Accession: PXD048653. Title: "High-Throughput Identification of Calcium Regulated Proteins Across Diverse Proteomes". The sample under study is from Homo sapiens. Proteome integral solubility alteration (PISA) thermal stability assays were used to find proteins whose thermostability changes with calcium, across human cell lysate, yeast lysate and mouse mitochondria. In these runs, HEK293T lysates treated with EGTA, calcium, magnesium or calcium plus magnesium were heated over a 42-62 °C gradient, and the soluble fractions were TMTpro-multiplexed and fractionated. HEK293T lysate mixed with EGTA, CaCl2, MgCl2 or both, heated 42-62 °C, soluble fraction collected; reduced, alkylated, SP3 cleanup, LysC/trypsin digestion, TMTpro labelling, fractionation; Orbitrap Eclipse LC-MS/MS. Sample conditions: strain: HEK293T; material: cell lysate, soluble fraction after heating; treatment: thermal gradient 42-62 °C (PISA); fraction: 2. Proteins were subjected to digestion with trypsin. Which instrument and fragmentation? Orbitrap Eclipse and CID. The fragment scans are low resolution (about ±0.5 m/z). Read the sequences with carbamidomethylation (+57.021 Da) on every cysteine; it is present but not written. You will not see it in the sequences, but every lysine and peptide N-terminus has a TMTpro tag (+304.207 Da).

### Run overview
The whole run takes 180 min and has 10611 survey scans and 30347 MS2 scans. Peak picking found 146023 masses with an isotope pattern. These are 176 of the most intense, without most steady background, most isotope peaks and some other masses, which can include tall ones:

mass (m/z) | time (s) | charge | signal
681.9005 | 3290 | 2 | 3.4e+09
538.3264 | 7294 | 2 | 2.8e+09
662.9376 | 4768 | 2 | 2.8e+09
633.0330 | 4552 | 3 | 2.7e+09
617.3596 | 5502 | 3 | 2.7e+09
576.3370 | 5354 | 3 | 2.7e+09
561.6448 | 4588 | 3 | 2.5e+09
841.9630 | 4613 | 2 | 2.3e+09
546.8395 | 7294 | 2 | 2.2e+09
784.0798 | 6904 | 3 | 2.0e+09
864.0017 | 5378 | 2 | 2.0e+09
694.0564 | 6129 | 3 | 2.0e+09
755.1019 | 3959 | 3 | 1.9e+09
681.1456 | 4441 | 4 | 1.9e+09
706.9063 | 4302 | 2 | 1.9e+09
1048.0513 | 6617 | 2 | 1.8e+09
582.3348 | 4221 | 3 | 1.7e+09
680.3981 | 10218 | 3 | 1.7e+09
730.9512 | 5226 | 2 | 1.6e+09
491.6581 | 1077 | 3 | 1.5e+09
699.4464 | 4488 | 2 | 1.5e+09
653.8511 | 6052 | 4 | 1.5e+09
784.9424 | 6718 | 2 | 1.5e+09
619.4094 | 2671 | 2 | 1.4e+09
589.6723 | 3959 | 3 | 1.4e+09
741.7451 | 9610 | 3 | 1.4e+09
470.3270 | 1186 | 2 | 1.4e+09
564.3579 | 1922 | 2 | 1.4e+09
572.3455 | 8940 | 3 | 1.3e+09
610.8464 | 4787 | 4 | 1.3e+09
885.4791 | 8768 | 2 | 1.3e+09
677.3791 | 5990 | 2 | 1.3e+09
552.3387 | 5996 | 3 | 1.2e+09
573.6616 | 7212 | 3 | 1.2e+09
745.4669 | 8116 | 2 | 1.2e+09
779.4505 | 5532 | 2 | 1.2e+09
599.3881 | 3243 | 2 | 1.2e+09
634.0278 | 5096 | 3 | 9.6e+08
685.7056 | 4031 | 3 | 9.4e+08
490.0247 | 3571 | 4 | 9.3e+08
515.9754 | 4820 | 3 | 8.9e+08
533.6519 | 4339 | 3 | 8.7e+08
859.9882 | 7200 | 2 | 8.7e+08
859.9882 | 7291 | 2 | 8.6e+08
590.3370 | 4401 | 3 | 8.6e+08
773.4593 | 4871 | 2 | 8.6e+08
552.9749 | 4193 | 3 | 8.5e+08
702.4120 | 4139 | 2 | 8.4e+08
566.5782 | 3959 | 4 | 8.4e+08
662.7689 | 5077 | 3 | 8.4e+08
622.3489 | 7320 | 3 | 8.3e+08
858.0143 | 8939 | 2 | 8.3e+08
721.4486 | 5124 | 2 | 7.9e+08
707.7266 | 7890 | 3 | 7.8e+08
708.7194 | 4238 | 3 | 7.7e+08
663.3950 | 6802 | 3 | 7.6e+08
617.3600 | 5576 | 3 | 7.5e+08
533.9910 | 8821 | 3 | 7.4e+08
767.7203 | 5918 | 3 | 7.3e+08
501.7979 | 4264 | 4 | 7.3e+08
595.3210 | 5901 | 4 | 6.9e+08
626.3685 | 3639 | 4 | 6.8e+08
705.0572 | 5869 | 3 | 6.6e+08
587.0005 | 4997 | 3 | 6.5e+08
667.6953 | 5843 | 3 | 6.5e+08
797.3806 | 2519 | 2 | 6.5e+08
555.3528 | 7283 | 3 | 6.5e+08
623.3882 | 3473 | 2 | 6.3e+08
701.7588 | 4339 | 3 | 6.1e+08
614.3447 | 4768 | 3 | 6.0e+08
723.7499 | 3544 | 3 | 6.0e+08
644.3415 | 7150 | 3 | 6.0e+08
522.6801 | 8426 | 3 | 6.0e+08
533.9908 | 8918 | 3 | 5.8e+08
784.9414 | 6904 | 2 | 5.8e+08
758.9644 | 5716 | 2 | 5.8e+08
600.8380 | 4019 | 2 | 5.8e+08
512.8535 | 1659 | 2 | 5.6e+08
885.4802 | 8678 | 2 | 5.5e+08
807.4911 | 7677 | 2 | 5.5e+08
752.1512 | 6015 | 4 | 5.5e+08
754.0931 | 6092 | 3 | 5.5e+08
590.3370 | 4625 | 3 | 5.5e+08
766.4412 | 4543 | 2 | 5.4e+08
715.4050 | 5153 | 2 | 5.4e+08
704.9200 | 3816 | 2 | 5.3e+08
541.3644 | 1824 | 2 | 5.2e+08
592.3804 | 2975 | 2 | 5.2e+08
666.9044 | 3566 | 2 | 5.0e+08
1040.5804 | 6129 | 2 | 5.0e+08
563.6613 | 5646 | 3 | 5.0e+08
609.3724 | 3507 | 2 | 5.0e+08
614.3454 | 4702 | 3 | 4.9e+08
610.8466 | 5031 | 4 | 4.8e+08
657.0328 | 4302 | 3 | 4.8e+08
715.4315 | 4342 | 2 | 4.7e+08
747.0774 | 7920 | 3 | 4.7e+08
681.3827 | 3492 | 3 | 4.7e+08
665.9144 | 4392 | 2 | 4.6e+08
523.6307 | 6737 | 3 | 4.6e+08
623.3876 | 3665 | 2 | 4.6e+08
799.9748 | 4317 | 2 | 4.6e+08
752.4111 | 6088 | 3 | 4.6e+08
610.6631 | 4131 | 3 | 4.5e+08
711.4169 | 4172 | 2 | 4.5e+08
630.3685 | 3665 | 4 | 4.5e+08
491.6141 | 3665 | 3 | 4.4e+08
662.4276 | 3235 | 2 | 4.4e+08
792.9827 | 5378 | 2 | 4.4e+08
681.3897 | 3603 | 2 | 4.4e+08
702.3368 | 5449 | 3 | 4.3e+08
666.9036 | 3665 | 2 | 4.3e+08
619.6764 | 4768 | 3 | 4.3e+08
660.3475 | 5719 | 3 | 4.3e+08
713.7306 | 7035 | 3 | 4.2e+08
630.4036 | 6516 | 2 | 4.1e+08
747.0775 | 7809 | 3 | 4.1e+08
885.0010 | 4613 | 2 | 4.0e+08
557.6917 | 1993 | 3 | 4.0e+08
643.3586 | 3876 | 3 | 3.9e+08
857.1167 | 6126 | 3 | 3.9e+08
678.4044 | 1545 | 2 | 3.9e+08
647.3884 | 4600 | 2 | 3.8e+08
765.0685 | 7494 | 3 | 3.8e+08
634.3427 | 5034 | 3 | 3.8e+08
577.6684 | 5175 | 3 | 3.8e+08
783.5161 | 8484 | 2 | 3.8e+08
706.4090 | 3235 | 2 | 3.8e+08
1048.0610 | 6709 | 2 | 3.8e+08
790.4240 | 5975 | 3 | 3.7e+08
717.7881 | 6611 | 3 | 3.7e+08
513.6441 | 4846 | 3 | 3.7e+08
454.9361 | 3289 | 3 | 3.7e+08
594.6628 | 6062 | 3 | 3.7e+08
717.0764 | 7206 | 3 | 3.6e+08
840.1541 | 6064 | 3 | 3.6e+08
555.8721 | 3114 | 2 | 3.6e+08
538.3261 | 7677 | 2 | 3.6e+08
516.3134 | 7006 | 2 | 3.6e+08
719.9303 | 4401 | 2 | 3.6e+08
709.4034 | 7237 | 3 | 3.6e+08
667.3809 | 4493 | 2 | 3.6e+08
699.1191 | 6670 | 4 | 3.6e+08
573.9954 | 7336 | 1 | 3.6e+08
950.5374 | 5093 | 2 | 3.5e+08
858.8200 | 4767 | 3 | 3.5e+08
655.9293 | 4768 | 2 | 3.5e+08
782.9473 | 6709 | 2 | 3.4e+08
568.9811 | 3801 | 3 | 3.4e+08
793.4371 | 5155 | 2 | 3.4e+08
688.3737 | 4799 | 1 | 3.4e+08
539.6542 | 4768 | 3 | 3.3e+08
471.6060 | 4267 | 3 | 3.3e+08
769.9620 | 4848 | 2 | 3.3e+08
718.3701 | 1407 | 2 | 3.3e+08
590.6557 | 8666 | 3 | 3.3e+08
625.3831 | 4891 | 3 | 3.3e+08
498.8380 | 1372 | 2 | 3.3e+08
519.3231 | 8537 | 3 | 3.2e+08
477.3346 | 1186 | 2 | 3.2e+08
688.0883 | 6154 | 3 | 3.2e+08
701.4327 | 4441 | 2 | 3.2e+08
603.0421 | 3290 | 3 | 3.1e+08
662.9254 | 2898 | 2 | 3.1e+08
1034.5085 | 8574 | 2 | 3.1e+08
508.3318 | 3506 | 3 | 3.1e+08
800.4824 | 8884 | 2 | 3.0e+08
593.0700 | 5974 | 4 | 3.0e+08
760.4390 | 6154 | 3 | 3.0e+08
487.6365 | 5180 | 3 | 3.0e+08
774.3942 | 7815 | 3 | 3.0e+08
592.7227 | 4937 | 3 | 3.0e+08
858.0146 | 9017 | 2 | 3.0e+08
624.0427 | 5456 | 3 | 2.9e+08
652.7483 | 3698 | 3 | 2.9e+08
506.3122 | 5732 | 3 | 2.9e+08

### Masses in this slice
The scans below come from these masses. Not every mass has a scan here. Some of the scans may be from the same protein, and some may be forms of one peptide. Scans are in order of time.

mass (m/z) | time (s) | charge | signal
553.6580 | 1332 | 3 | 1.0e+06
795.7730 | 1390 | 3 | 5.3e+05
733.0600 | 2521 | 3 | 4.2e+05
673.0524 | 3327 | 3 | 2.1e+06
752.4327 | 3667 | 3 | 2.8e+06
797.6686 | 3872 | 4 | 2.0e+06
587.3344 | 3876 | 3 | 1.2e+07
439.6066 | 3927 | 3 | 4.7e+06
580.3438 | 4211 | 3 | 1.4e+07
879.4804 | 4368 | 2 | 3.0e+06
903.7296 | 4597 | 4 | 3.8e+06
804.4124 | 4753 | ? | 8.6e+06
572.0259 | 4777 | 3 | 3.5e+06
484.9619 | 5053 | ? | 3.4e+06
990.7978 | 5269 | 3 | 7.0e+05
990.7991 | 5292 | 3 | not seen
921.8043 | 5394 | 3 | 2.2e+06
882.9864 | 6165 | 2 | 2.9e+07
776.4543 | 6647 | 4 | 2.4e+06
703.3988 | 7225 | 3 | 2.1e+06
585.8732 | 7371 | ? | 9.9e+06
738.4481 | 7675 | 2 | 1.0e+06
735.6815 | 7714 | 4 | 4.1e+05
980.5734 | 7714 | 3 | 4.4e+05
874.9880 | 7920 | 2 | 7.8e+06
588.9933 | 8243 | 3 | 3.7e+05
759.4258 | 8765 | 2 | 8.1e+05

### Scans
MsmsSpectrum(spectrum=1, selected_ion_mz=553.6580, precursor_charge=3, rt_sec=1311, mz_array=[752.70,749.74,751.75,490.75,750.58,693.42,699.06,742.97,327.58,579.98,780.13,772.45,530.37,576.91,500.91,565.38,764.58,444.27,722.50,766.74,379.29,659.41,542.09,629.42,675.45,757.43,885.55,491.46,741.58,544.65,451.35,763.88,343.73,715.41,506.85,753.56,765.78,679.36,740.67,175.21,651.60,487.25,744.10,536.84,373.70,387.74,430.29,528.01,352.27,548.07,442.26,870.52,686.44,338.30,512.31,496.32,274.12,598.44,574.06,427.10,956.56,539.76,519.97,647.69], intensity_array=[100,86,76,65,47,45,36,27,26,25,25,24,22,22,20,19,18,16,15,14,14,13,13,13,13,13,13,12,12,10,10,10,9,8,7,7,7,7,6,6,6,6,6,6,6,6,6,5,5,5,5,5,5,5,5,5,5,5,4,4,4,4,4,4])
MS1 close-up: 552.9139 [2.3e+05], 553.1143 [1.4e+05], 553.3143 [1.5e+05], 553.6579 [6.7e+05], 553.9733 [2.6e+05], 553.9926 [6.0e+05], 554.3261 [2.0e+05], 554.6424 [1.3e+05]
What each peak is: 175.21 (y1), 274.12 (y2), 530.37 (y4), 659.41 (y5), 772.45 (y6), 885.55 (y7), 956.56 (y8), 352.27 (b3^2), 387.74 (b4^2), 444.27 (b5^2), 500.91 (b6^2), 565.38 (b7^2), 629.42 (b8^2), 693.42 (b9^2), 742.97 (b10^2), 512.31 (y4-H2O), 686.44 (b3-NH3), 757.43 (b4-NH3), 675.45 (a3)
Peptide matches:
1) RQNALLEQQVR (99%)

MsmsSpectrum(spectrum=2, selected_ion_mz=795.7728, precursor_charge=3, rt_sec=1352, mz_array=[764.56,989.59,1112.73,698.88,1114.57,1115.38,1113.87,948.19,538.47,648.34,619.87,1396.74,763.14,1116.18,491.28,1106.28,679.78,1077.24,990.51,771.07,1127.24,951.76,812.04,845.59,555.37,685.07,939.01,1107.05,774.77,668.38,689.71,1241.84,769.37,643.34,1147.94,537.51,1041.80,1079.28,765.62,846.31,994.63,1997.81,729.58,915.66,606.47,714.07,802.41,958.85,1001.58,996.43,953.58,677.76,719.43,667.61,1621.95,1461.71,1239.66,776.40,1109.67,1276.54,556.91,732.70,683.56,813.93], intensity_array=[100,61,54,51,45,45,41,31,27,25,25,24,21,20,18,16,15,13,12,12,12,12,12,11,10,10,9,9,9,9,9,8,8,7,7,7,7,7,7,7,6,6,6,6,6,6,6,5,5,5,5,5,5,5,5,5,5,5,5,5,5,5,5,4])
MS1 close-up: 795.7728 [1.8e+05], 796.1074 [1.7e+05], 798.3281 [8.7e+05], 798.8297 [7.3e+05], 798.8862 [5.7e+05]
What each peak is: 538.47 (y2), 667.61 (y3), 764.56 (y4), 989.59 (y6), 948.19 (y12^2), 491.28 (b2), 1109.67 (b5), 555.37 (b5^2), 619.87 (b6^2), 648.34 (b7^2), 1396.74 (b8), 698.88 (b8^2), 1621.95 (b10), 939.01 (y12-H2O^2), 915.66 (b12-H2O^2), 765.62 (y4+i), 990.51 (y6+i)
Peptide matches:
1) ADGKEEGTPQPESK (99%)

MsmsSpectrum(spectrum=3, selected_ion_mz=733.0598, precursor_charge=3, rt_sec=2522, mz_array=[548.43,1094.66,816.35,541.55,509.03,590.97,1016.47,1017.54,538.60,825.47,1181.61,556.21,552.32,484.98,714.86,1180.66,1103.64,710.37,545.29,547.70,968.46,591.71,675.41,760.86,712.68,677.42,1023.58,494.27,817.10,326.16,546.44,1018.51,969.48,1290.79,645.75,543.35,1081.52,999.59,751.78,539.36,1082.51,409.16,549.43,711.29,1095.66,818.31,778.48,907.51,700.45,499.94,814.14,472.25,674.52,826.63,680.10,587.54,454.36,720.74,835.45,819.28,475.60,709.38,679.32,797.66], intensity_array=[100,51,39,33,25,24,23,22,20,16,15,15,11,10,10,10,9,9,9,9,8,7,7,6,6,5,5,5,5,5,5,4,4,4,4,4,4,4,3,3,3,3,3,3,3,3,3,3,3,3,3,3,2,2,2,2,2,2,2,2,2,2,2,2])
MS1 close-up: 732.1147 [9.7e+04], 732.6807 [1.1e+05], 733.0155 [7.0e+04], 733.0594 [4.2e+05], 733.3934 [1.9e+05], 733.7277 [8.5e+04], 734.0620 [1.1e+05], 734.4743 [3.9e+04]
What each peak is: 548.43 (y2), 677.42 (y3), 778.48 (y4), 907.51 (y5), 1103.64 (y7), 552.32 (y7^2), 675.41 (b4), 835.45 (b5), 1023.58 (b7), 1094.66 (b8), 547.70 (b8^2), 1290.79 (b10), 710.37 (b11^2), 825.47 (b13^2), 816.35 (b13-H2O^2), 549.43 (y2+i), 1095.66 (b8+i)
Peptide matches:
1) SSPVCSTAPVETEPK (99%)

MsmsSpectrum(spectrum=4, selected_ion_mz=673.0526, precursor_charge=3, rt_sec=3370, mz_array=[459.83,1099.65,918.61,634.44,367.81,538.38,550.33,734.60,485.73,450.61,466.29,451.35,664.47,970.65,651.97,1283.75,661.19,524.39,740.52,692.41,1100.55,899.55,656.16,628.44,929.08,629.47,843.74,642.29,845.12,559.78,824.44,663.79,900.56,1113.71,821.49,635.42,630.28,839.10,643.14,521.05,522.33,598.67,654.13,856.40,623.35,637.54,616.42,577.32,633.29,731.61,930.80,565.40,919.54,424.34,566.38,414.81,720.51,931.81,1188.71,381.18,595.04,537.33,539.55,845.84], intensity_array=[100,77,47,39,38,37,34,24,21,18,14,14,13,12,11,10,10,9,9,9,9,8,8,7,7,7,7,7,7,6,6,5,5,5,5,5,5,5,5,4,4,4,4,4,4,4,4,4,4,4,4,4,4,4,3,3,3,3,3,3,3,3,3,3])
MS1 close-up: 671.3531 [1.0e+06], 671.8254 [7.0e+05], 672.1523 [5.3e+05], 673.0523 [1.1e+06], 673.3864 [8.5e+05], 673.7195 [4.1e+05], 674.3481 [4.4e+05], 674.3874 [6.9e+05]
What each peak is: 451.35 (y1), 538.38 (y2), 637.54 (y3), 734.60 (y4), 367.81 (y4^2), 821.49 (y5), 918.61 (y6), 459.83 (y6^2), 524.39 (y7^2), 559.78 (y8^2), 692.41 (y11^2), 634.44 (b3), 899.55 (b6), 970.65 (b7), 485.73 (b7^2), 1099.65 (b8), 550.33 (b8^2), 1283.75 (b10), 616.42 (b3-H2O), 539.55 (y2+i), 635.42 (b3+i), 919.54 (y6+i), 1100.55 (b8+i)
Peptide matches:
1) ESLPPAAEPSPVSK (99%)

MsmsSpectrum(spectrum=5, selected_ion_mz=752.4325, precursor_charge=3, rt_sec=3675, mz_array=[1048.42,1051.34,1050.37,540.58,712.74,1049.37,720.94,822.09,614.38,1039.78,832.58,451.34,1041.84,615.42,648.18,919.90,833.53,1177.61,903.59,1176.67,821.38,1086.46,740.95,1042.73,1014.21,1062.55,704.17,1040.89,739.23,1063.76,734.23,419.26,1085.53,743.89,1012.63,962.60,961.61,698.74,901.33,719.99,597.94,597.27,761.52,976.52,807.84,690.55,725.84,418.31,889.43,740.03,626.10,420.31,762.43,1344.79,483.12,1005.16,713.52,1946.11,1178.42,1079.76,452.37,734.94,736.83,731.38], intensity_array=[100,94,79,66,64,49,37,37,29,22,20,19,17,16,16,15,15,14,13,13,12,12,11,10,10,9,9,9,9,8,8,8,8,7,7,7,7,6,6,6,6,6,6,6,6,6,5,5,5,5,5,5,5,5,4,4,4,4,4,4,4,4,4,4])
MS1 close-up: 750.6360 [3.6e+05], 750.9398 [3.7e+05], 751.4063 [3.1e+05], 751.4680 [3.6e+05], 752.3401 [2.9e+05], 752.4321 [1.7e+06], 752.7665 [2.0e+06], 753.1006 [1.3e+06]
What each peak is: 451.34 (y1), 614.38 (y2), 761.52 (y3), 832.58 (y4), 961.61 (y5), 1062.55 (y6), 1176.67 (y7), 919.90 (y10^2), 418.31 (b1), 483.12 (b3^2), 1079.76 (b4), 540.58 (b4^2), 648.18 (b6^2), 712.74 (b7^2), 821.38 (b9^2), 739.23 (b8-H2O^2), 452.37 (y1+i)
Peptide matches:
1) LKNDNTEAFYK (99%)

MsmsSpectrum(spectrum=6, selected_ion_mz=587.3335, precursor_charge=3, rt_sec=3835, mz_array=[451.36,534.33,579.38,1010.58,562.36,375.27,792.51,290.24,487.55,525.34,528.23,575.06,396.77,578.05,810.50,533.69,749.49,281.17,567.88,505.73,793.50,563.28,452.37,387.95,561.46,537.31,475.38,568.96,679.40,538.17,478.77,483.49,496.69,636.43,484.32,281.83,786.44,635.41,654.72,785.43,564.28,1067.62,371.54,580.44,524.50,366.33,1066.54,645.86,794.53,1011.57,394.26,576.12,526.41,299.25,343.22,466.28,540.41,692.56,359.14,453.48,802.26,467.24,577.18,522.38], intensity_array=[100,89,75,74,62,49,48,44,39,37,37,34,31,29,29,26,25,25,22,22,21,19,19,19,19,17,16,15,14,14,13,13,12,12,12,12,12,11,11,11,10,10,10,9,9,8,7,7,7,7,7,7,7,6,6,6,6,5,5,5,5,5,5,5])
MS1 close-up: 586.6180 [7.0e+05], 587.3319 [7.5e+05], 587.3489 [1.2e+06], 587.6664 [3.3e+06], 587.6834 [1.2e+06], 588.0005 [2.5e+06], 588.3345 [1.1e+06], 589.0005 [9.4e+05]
What each peak is: no assignments
Peptide matches: no peptide assigned

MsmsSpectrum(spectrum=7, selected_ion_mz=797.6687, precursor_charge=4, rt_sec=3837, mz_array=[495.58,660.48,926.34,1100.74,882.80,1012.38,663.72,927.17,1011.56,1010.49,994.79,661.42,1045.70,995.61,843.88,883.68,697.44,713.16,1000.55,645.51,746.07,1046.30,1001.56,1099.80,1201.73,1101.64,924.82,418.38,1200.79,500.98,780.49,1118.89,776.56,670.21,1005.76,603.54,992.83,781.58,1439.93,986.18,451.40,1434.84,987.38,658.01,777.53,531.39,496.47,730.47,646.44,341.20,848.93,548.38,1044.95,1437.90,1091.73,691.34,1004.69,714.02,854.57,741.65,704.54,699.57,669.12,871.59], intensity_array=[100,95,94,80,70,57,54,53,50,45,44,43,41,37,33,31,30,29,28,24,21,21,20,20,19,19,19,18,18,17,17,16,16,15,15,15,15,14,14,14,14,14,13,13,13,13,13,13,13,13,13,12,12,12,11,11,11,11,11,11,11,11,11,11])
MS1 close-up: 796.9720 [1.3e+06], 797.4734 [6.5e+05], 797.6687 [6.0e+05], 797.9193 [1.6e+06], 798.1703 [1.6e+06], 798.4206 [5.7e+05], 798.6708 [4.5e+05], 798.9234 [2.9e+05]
What each peak is: 451.40 (y1), 548.38 (y2), 645.51 (y3), 776.56 (y4), 495.58 (y6^2), 603.54 (y8^2), 746.07 (y11^2), 882.80 (y14^2), 926.34 (y15^2), 994.79 (y16^2), 663.72 (y16^3), 1044.95 (y17^2), 843.88 (y21^3), 418.38 (b1), 660.48 (b3), 871.59 (b5), 1000.55 (b6), 1099.80 (b7), 1200.79 (b8), 713.16 (b10^2), 741.65 (b11^2), 646.44 (y3+i), 661.42 (b3+i), 1001.56 (b6+i)
Peptide matches:
1) IIEPNEVTHSGDTGVETDGRMPPK (99%)

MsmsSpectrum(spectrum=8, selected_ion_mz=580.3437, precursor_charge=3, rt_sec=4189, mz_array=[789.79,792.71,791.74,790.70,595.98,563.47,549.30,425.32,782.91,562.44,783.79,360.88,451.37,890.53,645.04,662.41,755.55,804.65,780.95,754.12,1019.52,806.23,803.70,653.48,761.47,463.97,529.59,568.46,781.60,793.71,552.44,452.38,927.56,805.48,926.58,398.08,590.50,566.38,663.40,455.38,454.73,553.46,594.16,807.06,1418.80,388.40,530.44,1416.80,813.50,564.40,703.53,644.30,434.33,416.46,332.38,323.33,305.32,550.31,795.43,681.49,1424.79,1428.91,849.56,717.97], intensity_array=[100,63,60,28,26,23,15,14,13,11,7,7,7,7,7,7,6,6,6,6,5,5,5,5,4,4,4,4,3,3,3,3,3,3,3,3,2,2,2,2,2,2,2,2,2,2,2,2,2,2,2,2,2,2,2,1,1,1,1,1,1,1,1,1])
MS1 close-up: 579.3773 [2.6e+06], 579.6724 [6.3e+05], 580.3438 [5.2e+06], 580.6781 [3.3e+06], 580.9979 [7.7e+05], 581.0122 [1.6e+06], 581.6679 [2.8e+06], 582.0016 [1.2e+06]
What each peak is: 360.88 (y3^2), 849.56 (y4), 425.32 (y4^2), 595.98 (y7^2), 653.48 (y8^2), 434.33 (b1), 549.30 (b2), 662.41 (b3), 761.47 (b4), 890.53 (b5), 1019.52 (b6), 782.91 (b8^2), 590.50 (y2-NH3), 550.31 (b2+i), 663.40 (b3+i)
Peptide matches:
1) EDLVEEIKR (99%)

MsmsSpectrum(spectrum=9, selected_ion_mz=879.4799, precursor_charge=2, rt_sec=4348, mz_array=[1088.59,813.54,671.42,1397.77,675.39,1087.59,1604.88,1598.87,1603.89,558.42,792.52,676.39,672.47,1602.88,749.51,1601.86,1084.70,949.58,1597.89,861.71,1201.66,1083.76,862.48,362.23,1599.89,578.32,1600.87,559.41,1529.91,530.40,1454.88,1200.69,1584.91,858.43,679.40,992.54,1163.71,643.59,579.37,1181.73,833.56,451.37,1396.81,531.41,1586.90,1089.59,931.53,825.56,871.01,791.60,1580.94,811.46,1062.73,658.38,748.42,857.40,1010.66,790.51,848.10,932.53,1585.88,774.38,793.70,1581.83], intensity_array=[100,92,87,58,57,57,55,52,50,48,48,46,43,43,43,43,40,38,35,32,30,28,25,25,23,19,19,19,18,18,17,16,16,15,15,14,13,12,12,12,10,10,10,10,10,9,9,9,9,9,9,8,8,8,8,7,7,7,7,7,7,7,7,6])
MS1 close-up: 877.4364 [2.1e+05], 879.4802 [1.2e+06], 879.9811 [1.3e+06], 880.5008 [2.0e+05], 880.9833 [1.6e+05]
What each peak is: 675.39 (y5), 790.51 (y6), 861.71 (y7), 1087.59 (y9), 1200.69 (y10), 1396.81 (y12), 362.23 (b1), 558.42 (b3), 671.42 (b4), 1083.76 (b8), 658.38 (y5-NH3), 530.40 (a3), 643.59 (a4), 559.41 (b3+i), 672.47 (b4+i)
Peptide matches:
1) GPVLPEADQQMLR (99%)

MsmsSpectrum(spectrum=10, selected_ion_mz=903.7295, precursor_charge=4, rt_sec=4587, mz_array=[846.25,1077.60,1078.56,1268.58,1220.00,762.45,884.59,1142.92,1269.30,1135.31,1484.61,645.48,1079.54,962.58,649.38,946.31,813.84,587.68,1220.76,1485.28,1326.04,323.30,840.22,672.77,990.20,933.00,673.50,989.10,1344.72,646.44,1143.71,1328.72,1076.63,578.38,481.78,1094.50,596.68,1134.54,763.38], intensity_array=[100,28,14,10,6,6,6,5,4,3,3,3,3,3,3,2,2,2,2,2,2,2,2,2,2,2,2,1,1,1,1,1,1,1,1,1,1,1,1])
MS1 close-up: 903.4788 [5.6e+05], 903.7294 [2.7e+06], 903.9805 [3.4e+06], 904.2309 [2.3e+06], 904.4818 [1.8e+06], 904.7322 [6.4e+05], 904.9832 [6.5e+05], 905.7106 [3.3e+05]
What each peak is: 645.48 (y3), 1344.72 (y10), 1142.92 (y16^2), 1220.00 (y18^2), 813.84 (y18^3), 1268.58 (y19^2), 846.25 (y19^3), 884.59 (y20^3), 578.38 (b3), 649.38 (b4), 962.58 (b8), 1077.60 (b9), 1328.72 (b12), 1269.30 (b21^2), 1484.61 (b25^2), 646.44 (y3+i), 1078.56 (b9+i)
Peptide matches:
1) DSAAGGQADPPGPPLLSKPGDEDDAPPK (90%)

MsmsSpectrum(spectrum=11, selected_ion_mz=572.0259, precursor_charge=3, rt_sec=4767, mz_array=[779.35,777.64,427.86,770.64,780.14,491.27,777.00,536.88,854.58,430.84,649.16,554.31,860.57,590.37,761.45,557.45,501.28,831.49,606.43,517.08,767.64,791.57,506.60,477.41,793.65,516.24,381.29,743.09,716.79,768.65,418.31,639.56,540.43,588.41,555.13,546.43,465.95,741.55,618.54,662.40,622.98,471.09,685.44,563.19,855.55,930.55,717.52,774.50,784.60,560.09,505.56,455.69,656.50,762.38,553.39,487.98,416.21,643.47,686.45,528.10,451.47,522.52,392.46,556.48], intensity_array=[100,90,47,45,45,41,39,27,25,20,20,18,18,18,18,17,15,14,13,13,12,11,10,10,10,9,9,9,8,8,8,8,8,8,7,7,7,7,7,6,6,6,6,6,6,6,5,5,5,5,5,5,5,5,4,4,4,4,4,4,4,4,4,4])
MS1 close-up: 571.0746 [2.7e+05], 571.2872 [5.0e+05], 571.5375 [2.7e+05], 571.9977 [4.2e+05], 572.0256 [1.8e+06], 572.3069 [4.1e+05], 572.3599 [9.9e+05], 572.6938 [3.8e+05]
What each peak is: 557.45 (y4), 656.50 (y5), 784.60 (y6), 471.09 (y8^2), 506.60 (y9^2), 649.16 (y12^2), 418.31 (b1), 606.43 (b3), 774.50 (b5), 831.49 (b6), 930.55 (b7), 770.64 (b12^2), 588.41 (b3-H2O), 685.44 (b4-H2O), 477.41 (a2)
Peptide matches:
1) LSTPAGVQVILRR (99%)

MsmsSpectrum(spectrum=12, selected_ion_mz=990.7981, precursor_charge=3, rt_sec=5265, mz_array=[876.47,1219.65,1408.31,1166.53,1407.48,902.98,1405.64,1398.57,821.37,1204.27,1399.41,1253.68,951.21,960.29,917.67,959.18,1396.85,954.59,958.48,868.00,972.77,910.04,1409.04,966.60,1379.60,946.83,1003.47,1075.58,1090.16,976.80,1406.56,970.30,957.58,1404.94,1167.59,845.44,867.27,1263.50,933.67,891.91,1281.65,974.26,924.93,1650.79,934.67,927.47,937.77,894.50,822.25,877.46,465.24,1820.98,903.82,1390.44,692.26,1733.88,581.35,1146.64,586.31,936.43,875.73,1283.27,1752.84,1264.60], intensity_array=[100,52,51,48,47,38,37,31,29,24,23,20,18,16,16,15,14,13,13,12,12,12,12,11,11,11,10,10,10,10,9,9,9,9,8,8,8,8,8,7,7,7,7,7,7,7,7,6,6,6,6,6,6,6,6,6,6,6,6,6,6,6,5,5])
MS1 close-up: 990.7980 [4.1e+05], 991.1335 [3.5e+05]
What each peak is: 1003.47 (y9), 1166.53 (y10), 876.47 (y15^2), 1075.58 (y19^2), 1204.27 (y22^2), 465.24 (b1), 692.26 (b4), 821.37 (b5), 1219.65 (b9), 1379.60 (b10), 845.44 (b13^2), 902.98 (b14^2), 1090.16 (b17^2), 1146.64 (b18^2), 1398.57 (b23^2), 1263.50 (y11-H2O), 867.27 (y15-H2O^2), 924.93 (y16-H2O^2), 822.25 (b5+i), 1167.59 (y10+i)
Peptide matches:
1) CVGAELGLDCPGRDYPNICAGTDR (99%)

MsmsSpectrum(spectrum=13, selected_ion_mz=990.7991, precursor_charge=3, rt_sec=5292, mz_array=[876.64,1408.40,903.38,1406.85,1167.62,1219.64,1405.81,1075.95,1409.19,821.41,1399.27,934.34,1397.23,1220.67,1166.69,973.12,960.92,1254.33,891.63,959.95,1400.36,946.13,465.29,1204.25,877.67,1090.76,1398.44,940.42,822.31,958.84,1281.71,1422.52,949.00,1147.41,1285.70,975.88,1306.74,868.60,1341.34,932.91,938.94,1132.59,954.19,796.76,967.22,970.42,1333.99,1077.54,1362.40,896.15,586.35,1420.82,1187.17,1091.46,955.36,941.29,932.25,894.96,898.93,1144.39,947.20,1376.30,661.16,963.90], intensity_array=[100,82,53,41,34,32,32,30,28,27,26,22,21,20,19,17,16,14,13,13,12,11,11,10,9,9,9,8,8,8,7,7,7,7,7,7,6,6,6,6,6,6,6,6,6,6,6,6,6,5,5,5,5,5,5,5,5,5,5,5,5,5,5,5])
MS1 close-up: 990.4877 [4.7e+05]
The same precursor as scan 12 and at about the same time. The peaks in common include that scan's b1, b5, b9, b14^2, y15^2, y19^2 and y22^2.
What each peak is: 876.64 (y15^2), 1075.95 (y19^2), 1204.25 (y22^2), 465.29 (b1), 821.41 (b5), 1219.64 (b9), 903.38 (b14^2), 1341.34 (b22^2), 934.34 (y16^2 or b6), 1166.69 (y21-H2O^2 or y10), 822.31 (b5+i), 1220.67 (b9+i)
Peptide matches:
1) CVGAELGLDCPGRDYPNICAGTDR (90%)

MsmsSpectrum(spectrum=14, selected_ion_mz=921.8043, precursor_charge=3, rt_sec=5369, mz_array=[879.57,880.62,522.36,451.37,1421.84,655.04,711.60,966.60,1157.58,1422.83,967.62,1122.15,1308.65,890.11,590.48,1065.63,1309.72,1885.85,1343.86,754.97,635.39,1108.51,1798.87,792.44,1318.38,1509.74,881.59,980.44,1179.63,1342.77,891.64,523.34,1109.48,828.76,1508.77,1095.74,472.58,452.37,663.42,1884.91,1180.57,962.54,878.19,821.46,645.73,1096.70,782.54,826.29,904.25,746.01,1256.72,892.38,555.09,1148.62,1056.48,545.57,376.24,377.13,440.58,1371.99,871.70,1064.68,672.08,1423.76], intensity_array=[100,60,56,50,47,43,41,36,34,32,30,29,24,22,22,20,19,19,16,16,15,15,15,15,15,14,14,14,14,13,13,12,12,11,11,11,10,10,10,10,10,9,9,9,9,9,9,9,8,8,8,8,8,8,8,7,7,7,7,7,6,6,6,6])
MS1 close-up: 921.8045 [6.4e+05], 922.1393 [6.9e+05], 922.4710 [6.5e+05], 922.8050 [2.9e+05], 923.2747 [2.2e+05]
What each peak is: 451.37 (y1), 522.36 (y2), 782.54 (y4), 879.57 (y5), 966.60 (y6), 1095.74 (y7), 1342.77 (y9), 672.08 (y9^2), 828.76 (y12^2), 892.38 (y13^2), 376.24 (b1), 663.42 (b4), 792.44 (b5), 980.44 (b7), 1108.51 (b8), 1179.63 (b9), 590.48 (b9^2), 1308.65 (b10), 655.04 (b10^2), 1421.84 (b11), 711.60 (b11^2), 1508.77 (b12), 754.97 (b12^2), 962.54 (b7-H2O), 645.73 (b10-H2O^2), 746.01 (b12-H2O^2), 635.39 (y3 or a4), 1884.91 (y14 or b15), 452.37 (y1+i), 523.34 (y2+i), 880.62 (y5+i), 1096.70 (y7+i), 1109.48 (b8+i), 1180.57 (b9+i), 1309.72 (b10+i), 1422.83 (b11+i)
Peptide matches:
1) ATGEESTQAEISCESPFLAK (99%)

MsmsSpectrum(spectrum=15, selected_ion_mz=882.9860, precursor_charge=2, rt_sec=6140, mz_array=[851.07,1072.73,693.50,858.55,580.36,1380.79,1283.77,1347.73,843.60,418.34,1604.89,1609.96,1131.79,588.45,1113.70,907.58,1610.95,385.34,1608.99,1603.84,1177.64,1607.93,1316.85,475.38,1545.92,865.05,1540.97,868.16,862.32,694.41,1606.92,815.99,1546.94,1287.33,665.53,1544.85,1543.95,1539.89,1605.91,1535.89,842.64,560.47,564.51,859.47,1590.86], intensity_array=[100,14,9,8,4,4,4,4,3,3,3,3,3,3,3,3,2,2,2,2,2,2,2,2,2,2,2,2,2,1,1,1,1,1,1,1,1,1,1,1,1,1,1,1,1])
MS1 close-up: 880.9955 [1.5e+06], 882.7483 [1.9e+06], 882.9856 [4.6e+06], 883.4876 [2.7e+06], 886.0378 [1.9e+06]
What each peak is: 385.34 (y3), 858.55 (y7), 1177.64 (y10), 1347.73 (y12), 418.34 (b1), 475.38 (b2), 588.45 (b3), 907.58 (b6), 1380.79 (b10), 1590.86 (b12), 560.47 (a3), 859.47 (y7+i)
Peptide matches:
1) LGIGM[+15.9949]DTCVIPLR (90%)

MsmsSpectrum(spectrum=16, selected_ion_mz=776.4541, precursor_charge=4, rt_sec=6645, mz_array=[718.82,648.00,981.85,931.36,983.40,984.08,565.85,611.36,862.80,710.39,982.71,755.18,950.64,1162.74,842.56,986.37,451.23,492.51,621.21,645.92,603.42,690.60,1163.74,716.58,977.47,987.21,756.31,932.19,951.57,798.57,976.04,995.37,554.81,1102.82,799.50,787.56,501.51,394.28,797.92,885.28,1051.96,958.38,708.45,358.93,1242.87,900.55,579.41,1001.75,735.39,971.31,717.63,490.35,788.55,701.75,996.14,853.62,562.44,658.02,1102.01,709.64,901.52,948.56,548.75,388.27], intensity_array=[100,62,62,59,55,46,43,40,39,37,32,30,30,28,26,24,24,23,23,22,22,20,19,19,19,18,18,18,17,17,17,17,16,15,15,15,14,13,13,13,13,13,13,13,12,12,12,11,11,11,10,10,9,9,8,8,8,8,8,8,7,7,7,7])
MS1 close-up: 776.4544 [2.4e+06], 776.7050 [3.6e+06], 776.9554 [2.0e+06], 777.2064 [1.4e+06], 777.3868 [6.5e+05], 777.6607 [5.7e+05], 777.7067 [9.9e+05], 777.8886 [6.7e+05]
What each peak is: 579.41 (y2), 708.45 (y3), 950.64 (y5), 1162.74 (y7), 862.80 (y9^2), 931.36 (y10^2), 995.37 (y11^2), 1051.96 (y12^2), 701.75 (y12^3), 1102.01 (y13^2), 490.35 (b2), 603.42 (b3), 716.58 (b4), 787.56 (b5), 1001.75 (b7), 1242.87 (b9), 690.60 (b10^2), 755.18 (b11^2), 971.31 (b12^2), 648.00 (b12^3), 718.82 (b14^3), 562.44 (y2-NH3), 709.64 (y3+i), 717.63 (b4+i), 788.55 (b5+i), 951.57 (y5+i), 1163.74 (y7+i)
Peptide matches:
1) GQLLALTIQHEKPDLEEQK (99%)

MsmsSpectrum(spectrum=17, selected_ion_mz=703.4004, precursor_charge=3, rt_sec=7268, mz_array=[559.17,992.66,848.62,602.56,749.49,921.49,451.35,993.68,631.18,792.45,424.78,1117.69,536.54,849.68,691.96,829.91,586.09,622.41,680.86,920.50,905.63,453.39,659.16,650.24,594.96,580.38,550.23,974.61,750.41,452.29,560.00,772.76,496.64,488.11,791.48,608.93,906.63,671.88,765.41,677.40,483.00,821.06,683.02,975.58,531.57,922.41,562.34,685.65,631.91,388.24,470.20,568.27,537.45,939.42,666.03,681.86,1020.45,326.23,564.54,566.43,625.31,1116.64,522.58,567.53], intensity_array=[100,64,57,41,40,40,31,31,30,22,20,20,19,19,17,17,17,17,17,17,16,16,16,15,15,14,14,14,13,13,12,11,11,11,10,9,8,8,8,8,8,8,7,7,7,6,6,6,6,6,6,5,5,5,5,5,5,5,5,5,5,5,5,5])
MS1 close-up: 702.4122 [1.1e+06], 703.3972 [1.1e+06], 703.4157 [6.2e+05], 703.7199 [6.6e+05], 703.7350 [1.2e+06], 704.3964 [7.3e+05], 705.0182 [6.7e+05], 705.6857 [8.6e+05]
What each peak is: 451.35 (y1), 580.38 (y2), 791.48 (y4), 920.50 (y5), 1116.64 (y7), 559.17 (y7^2), 631.18 (y9^2), 531.57 (b2), 749.49 (b4), 848.62 (b5), 905.63 (b6), 992.66 (b7), 594.96 (b9^2), 562.34 (y2-H2O), 677.40 (y3-NH3), 974.61 (b7-H2O), 536.54 (b8-H2O^2), 586.09 (b9-H2O^2), 602.56 (y8^2 or b3), 452.29 (y1+i), 750.41 (b4+i), 849.68 (b5+i), 906.63 (b6+i), 975.58 (b7-H2O+i), 993.68 (b7+i)
Peptide matches:
1) IIAFVGSPVED[-18.0106]NEK (50%)
2) IIAFVGSPVE[-18.0106]DNEK (35%)
3) other (15%)

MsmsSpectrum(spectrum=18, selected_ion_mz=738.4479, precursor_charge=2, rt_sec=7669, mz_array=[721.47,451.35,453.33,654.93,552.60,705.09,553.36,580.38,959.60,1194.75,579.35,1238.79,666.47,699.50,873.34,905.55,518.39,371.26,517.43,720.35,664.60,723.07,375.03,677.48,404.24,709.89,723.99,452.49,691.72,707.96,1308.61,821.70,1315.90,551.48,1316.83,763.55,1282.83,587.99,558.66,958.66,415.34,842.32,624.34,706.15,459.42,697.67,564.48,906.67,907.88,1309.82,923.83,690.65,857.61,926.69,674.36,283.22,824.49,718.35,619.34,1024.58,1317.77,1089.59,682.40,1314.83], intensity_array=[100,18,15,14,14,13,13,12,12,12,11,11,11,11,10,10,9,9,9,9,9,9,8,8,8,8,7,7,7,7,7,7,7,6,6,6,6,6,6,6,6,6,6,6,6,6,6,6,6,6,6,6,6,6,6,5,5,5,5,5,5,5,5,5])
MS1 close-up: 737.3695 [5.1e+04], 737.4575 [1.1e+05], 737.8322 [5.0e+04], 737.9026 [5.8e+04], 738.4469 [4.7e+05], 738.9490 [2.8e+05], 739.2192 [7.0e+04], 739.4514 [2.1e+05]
What each peak is: no assignments
Peptide matches: no reliable match

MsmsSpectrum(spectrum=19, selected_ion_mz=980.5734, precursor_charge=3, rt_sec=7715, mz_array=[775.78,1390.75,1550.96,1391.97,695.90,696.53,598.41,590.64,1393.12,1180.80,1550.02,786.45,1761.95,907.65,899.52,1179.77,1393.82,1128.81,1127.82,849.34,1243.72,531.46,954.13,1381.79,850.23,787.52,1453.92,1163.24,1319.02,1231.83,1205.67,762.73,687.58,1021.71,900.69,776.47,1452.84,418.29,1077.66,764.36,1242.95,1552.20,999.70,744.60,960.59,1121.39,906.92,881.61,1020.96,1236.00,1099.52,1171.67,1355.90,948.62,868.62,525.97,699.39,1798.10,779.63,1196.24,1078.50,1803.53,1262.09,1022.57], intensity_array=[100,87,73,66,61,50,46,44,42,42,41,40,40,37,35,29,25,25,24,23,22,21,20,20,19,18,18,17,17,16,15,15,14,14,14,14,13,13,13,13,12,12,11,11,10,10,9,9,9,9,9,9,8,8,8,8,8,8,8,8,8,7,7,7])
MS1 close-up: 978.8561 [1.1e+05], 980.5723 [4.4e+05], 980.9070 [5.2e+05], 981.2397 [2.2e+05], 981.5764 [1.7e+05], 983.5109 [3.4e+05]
What each peak is: 598.41 (y6), 699.39 (y7), 786.45 (y8), 899.52 (y9), 1355.90 (y13), 1452.84 (y14), 1550.02 (y15), 775.78 (y15^2), 1262.09 (y21^2), 418.29 (b1), 531.46 (b2), 525.97 (b4^2), 1179.77 (b5), 590.64 (b5^2), 1390.75 (b7), 695.90 (b7^2), 744.60 (b8^2), 906.92 (b11^2), 1020.96 (b13^2), 1077.66 (b14^2), 1121.39 (b15^2), 1171.67 (b16^2), 1196.24 (y20-H2O^2), 787.52 (y8+i), 900.69 (y9+i)
Peptide matches:
1) LLSKEPNPPIDEVISTPGVVAR (99%)

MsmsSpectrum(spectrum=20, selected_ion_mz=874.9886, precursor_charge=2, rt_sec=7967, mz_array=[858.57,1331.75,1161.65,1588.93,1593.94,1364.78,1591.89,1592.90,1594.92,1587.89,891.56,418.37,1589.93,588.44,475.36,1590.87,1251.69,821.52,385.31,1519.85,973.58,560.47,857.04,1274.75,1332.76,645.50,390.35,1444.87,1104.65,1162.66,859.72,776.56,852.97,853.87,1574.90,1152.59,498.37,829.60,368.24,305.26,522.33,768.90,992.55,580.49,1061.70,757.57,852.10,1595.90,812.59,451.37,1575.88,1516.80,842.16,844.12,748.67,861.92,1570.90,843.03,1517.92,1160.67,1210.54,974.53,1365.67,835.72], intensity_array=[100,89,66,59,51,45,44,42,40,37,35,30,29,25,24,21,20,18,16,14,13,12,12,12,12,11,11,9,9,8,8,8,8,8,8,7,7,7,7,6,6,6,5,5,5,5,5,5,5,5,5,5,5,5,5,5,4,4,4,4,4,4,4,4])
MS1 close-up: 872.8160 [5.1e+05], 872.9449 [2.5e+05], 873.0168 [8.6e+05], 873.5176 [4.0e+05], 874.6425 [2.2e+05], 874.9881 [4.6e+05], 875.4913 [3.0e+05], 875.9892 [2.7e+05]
Compared with scan 15, the neutral mass is about 15.99 Da lighter. The peaks in common include that scan's b1, b2, b3, y3 and y7. Moved by the same mass: scan 15's b6 to 891.56, b10 to 1364.78, b12 to 1574.90, y10 to 1161.65, y12 to 1331.75.
What each peak is: 385.31 (y3), 498.37 (y4), 757.57 (y6), 858.57 (y7), 973.58 (y8), 1104.65 (y9), 1161.65 (y10), 1274.75 (y11), 1331.75 (y12), 418.37 (b1), 475.36 (b2), 588.44 (b3), 645.50 (b4), 776.56 (b5), 891.56 (b6), 992.55 (b7), 1152.59 (b8), 1251.69 (b9), 1364.78 (b10), 1574.90 (b12), 368.24 (y3-NH3), 580.49 (y5-NH3), 390.35 (a1), 560.47 (a3), 748.67 (a5), 859.72 (y7+i), 1162.66 (y10+i), 1332.76 (y12+i), 1365.67 (b10+i), 1575.88 (b12+i)
Peptide matches:
1) LGIGMDTCVIPLR (99%)

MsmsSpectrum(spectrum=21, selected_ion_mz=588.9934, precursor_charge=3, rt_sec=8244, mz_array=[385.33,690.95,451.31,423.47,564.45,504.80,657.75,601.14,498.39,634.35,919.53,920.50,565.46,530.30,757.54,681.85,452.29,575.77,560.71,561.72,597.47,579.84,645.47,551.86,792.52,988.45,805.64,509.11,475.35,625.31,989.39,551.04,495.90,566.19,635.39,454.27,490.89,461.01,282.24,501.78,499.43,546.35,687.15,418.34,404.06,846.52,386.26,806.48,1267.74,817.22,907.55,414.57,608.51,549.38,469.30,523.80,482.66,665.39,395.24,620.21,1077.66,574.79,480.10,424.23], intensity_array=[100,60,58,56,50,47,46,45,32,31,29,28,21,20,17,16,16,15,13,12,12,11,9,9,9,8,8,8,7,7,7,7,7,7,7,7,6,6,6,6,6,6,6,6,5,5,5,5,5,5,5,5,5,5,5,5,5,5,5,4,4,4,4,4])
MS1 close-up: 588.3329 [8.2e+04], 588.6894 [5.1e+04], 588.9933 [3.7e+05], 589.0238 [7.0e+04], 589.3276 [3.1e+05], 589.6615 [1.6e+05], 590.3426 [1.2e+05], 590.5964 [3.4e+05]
The same neutral mass as scan 15, in a different charge state, but 35 min later. Shared peaks include that scan's b1, b2, b6 and y3.
What each peak is: 385.33 (y3), 498.39 (y4), 597.47 (y5), 757.54 (y6), 560.71 (y9^2), 418.34 (b1), 475.35 (b2), 645.47 (b4), 792.52 (b5), 907.55 (b6), 454.27 (b6^2), 504.80 (b7^2), 1267.74 (b9), 634.35 (b9^2), 690.95 (b10^2), 551.86 (y9-H2O^2), 665.39 (y12-H2O^2), 495.90 (b7-H2O^2), 575.77 (b8-H2O^2), 681.85 (b10-H2O^2), 386.26 (y3+i), 499.43 (y4+i)
Peptide matches:
1) LGIGM[+15.9949]DTCVIPLR (99%)

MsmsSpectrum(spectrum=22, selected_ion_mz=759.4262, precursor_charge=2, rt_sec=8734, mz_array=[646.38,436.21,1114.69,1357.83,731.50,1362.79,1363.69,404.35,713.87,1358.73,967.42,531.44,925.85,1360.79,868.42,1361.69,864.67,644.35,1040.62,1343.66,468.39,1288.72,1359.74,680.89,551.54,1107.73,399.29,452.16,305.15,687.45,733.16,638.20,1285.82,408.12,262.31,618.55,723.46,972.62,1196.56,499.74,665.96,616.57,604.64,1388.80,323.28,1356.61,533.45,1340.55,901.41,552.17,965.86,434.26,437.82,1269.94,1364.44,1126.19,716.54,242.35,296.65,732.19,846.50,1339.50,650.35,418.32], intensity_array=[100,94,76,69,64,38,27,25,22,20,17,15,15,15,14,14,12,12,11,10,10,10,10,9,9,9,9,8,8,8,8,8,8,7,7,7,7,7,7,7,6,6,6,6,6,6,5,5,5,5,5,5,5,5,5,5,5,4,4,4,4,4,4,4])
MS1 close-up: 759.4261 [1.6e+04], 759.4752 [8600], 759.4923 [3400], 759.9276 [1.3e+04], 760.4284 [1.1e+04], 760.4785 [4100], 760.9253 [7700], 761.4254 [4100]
What each peak is: 868.42 (y7), 967.42 (y8), 1114.69 (y9), 404.35 (b1), 551.54 (b2), 650.35 (b3), 864.67 (b5), 965.86 (b6), 1196.56 (b8), 1343.66 (b9), 305.15 (y2-NH3), 533.45 (b2-H2O), 846.50 (b5-H2O), 1107.73 (b7-H2O), 723.46 (a4)
Peptide matches:
1) VFVTLTCAFR (99%)

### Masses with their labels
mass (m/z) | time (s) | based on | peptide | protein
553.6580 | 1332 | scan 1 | RQNALLEQQVR | MAX
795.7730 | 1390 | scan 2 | ADGKEEGTPQPESK | ARID1B
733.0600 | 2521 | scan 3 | SSPVCSTAPVETEPK | ATG2B
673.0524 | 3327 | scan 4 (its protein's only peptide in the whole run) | ESLPPAAEPSPVSK | PAK1IP1 (rests on one peptide)
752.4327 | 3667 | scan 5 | LKNDNTEAFYK | DNAJC3
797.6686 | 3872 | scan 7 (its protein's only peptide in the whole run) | IIEPNEVTHSGDTGVETDGRMPPK | XPNPEP1 (rests on one peptide)
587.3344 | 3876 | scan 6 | no label | -
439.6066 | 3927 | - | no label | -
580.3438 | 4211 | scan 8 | EDLVEEIKR | HARS1
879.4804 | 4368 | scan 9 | GPVLPEADQQMLR | ATG2B
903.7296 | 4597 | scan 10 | DSAAGGQADPPGPPLLSKPGDEDDAPPK | ARID1B
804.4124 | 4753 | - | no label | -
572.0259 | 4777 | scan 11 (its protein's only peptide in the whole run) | LSTPAGVQVILRR | MRPL34 (rests on one peptide)
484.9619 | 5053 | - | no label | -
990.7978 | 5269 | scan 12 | CVGAELGLDCPGRDYPNICAGTDR | UPP1
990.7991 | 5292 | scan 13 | CVGAELGLDCPGRDYPNICAGTDR | UPP1
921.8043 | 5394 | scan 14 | ATGEESTQAEISCESPFLAK | MAP2
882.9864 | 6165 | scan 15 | LGIGM[+15.9949]DTCVIPLR | SEPHS1
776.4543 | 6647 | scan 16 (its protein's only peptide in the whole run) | GQLLALTIQHEKPDLEEQK | DYNC2H1 (rests on one peptide)
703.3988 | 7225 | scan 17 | IIAFVGSPVED[-18.0106]NEK (site uncertain) | PSMD4
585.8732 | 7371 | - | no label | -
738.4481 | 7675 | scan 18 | no label | -
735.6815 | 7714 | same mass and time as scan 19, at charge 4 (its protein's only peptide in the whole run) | LLSKEPNPPIDEVISTPGVVAR | KPNA1 (rests on one peptide)
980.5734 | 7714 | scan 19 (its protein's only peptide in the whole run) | LLSKEPNPPIDEVISTPGVVAR | KPNA1 (rests on one peptide)
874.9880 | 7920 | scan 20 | LGIGMDTCVIPLR | SEPHS1
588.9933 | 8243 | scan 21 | LGIGM[+15.9949]DTCVIPLR | SEPHS1
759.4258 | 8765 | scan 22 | VFVTLTCAFR | ARRB2

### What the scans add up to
- Scans 2 and 10: 2 peptides of AT-rich interactive domain-containing protein 1B (ARID1B, Q8NFD5). These scans cover residues 247-274 and 1100-1113 of its 2319 residues.
- Scans 3 and 9: 2 peptides of Autophagy-related protein 2 homolog B (ATG2B, Q96BY7). These scans cover residues 239-253 and 1398-1410 of its 2078 residues.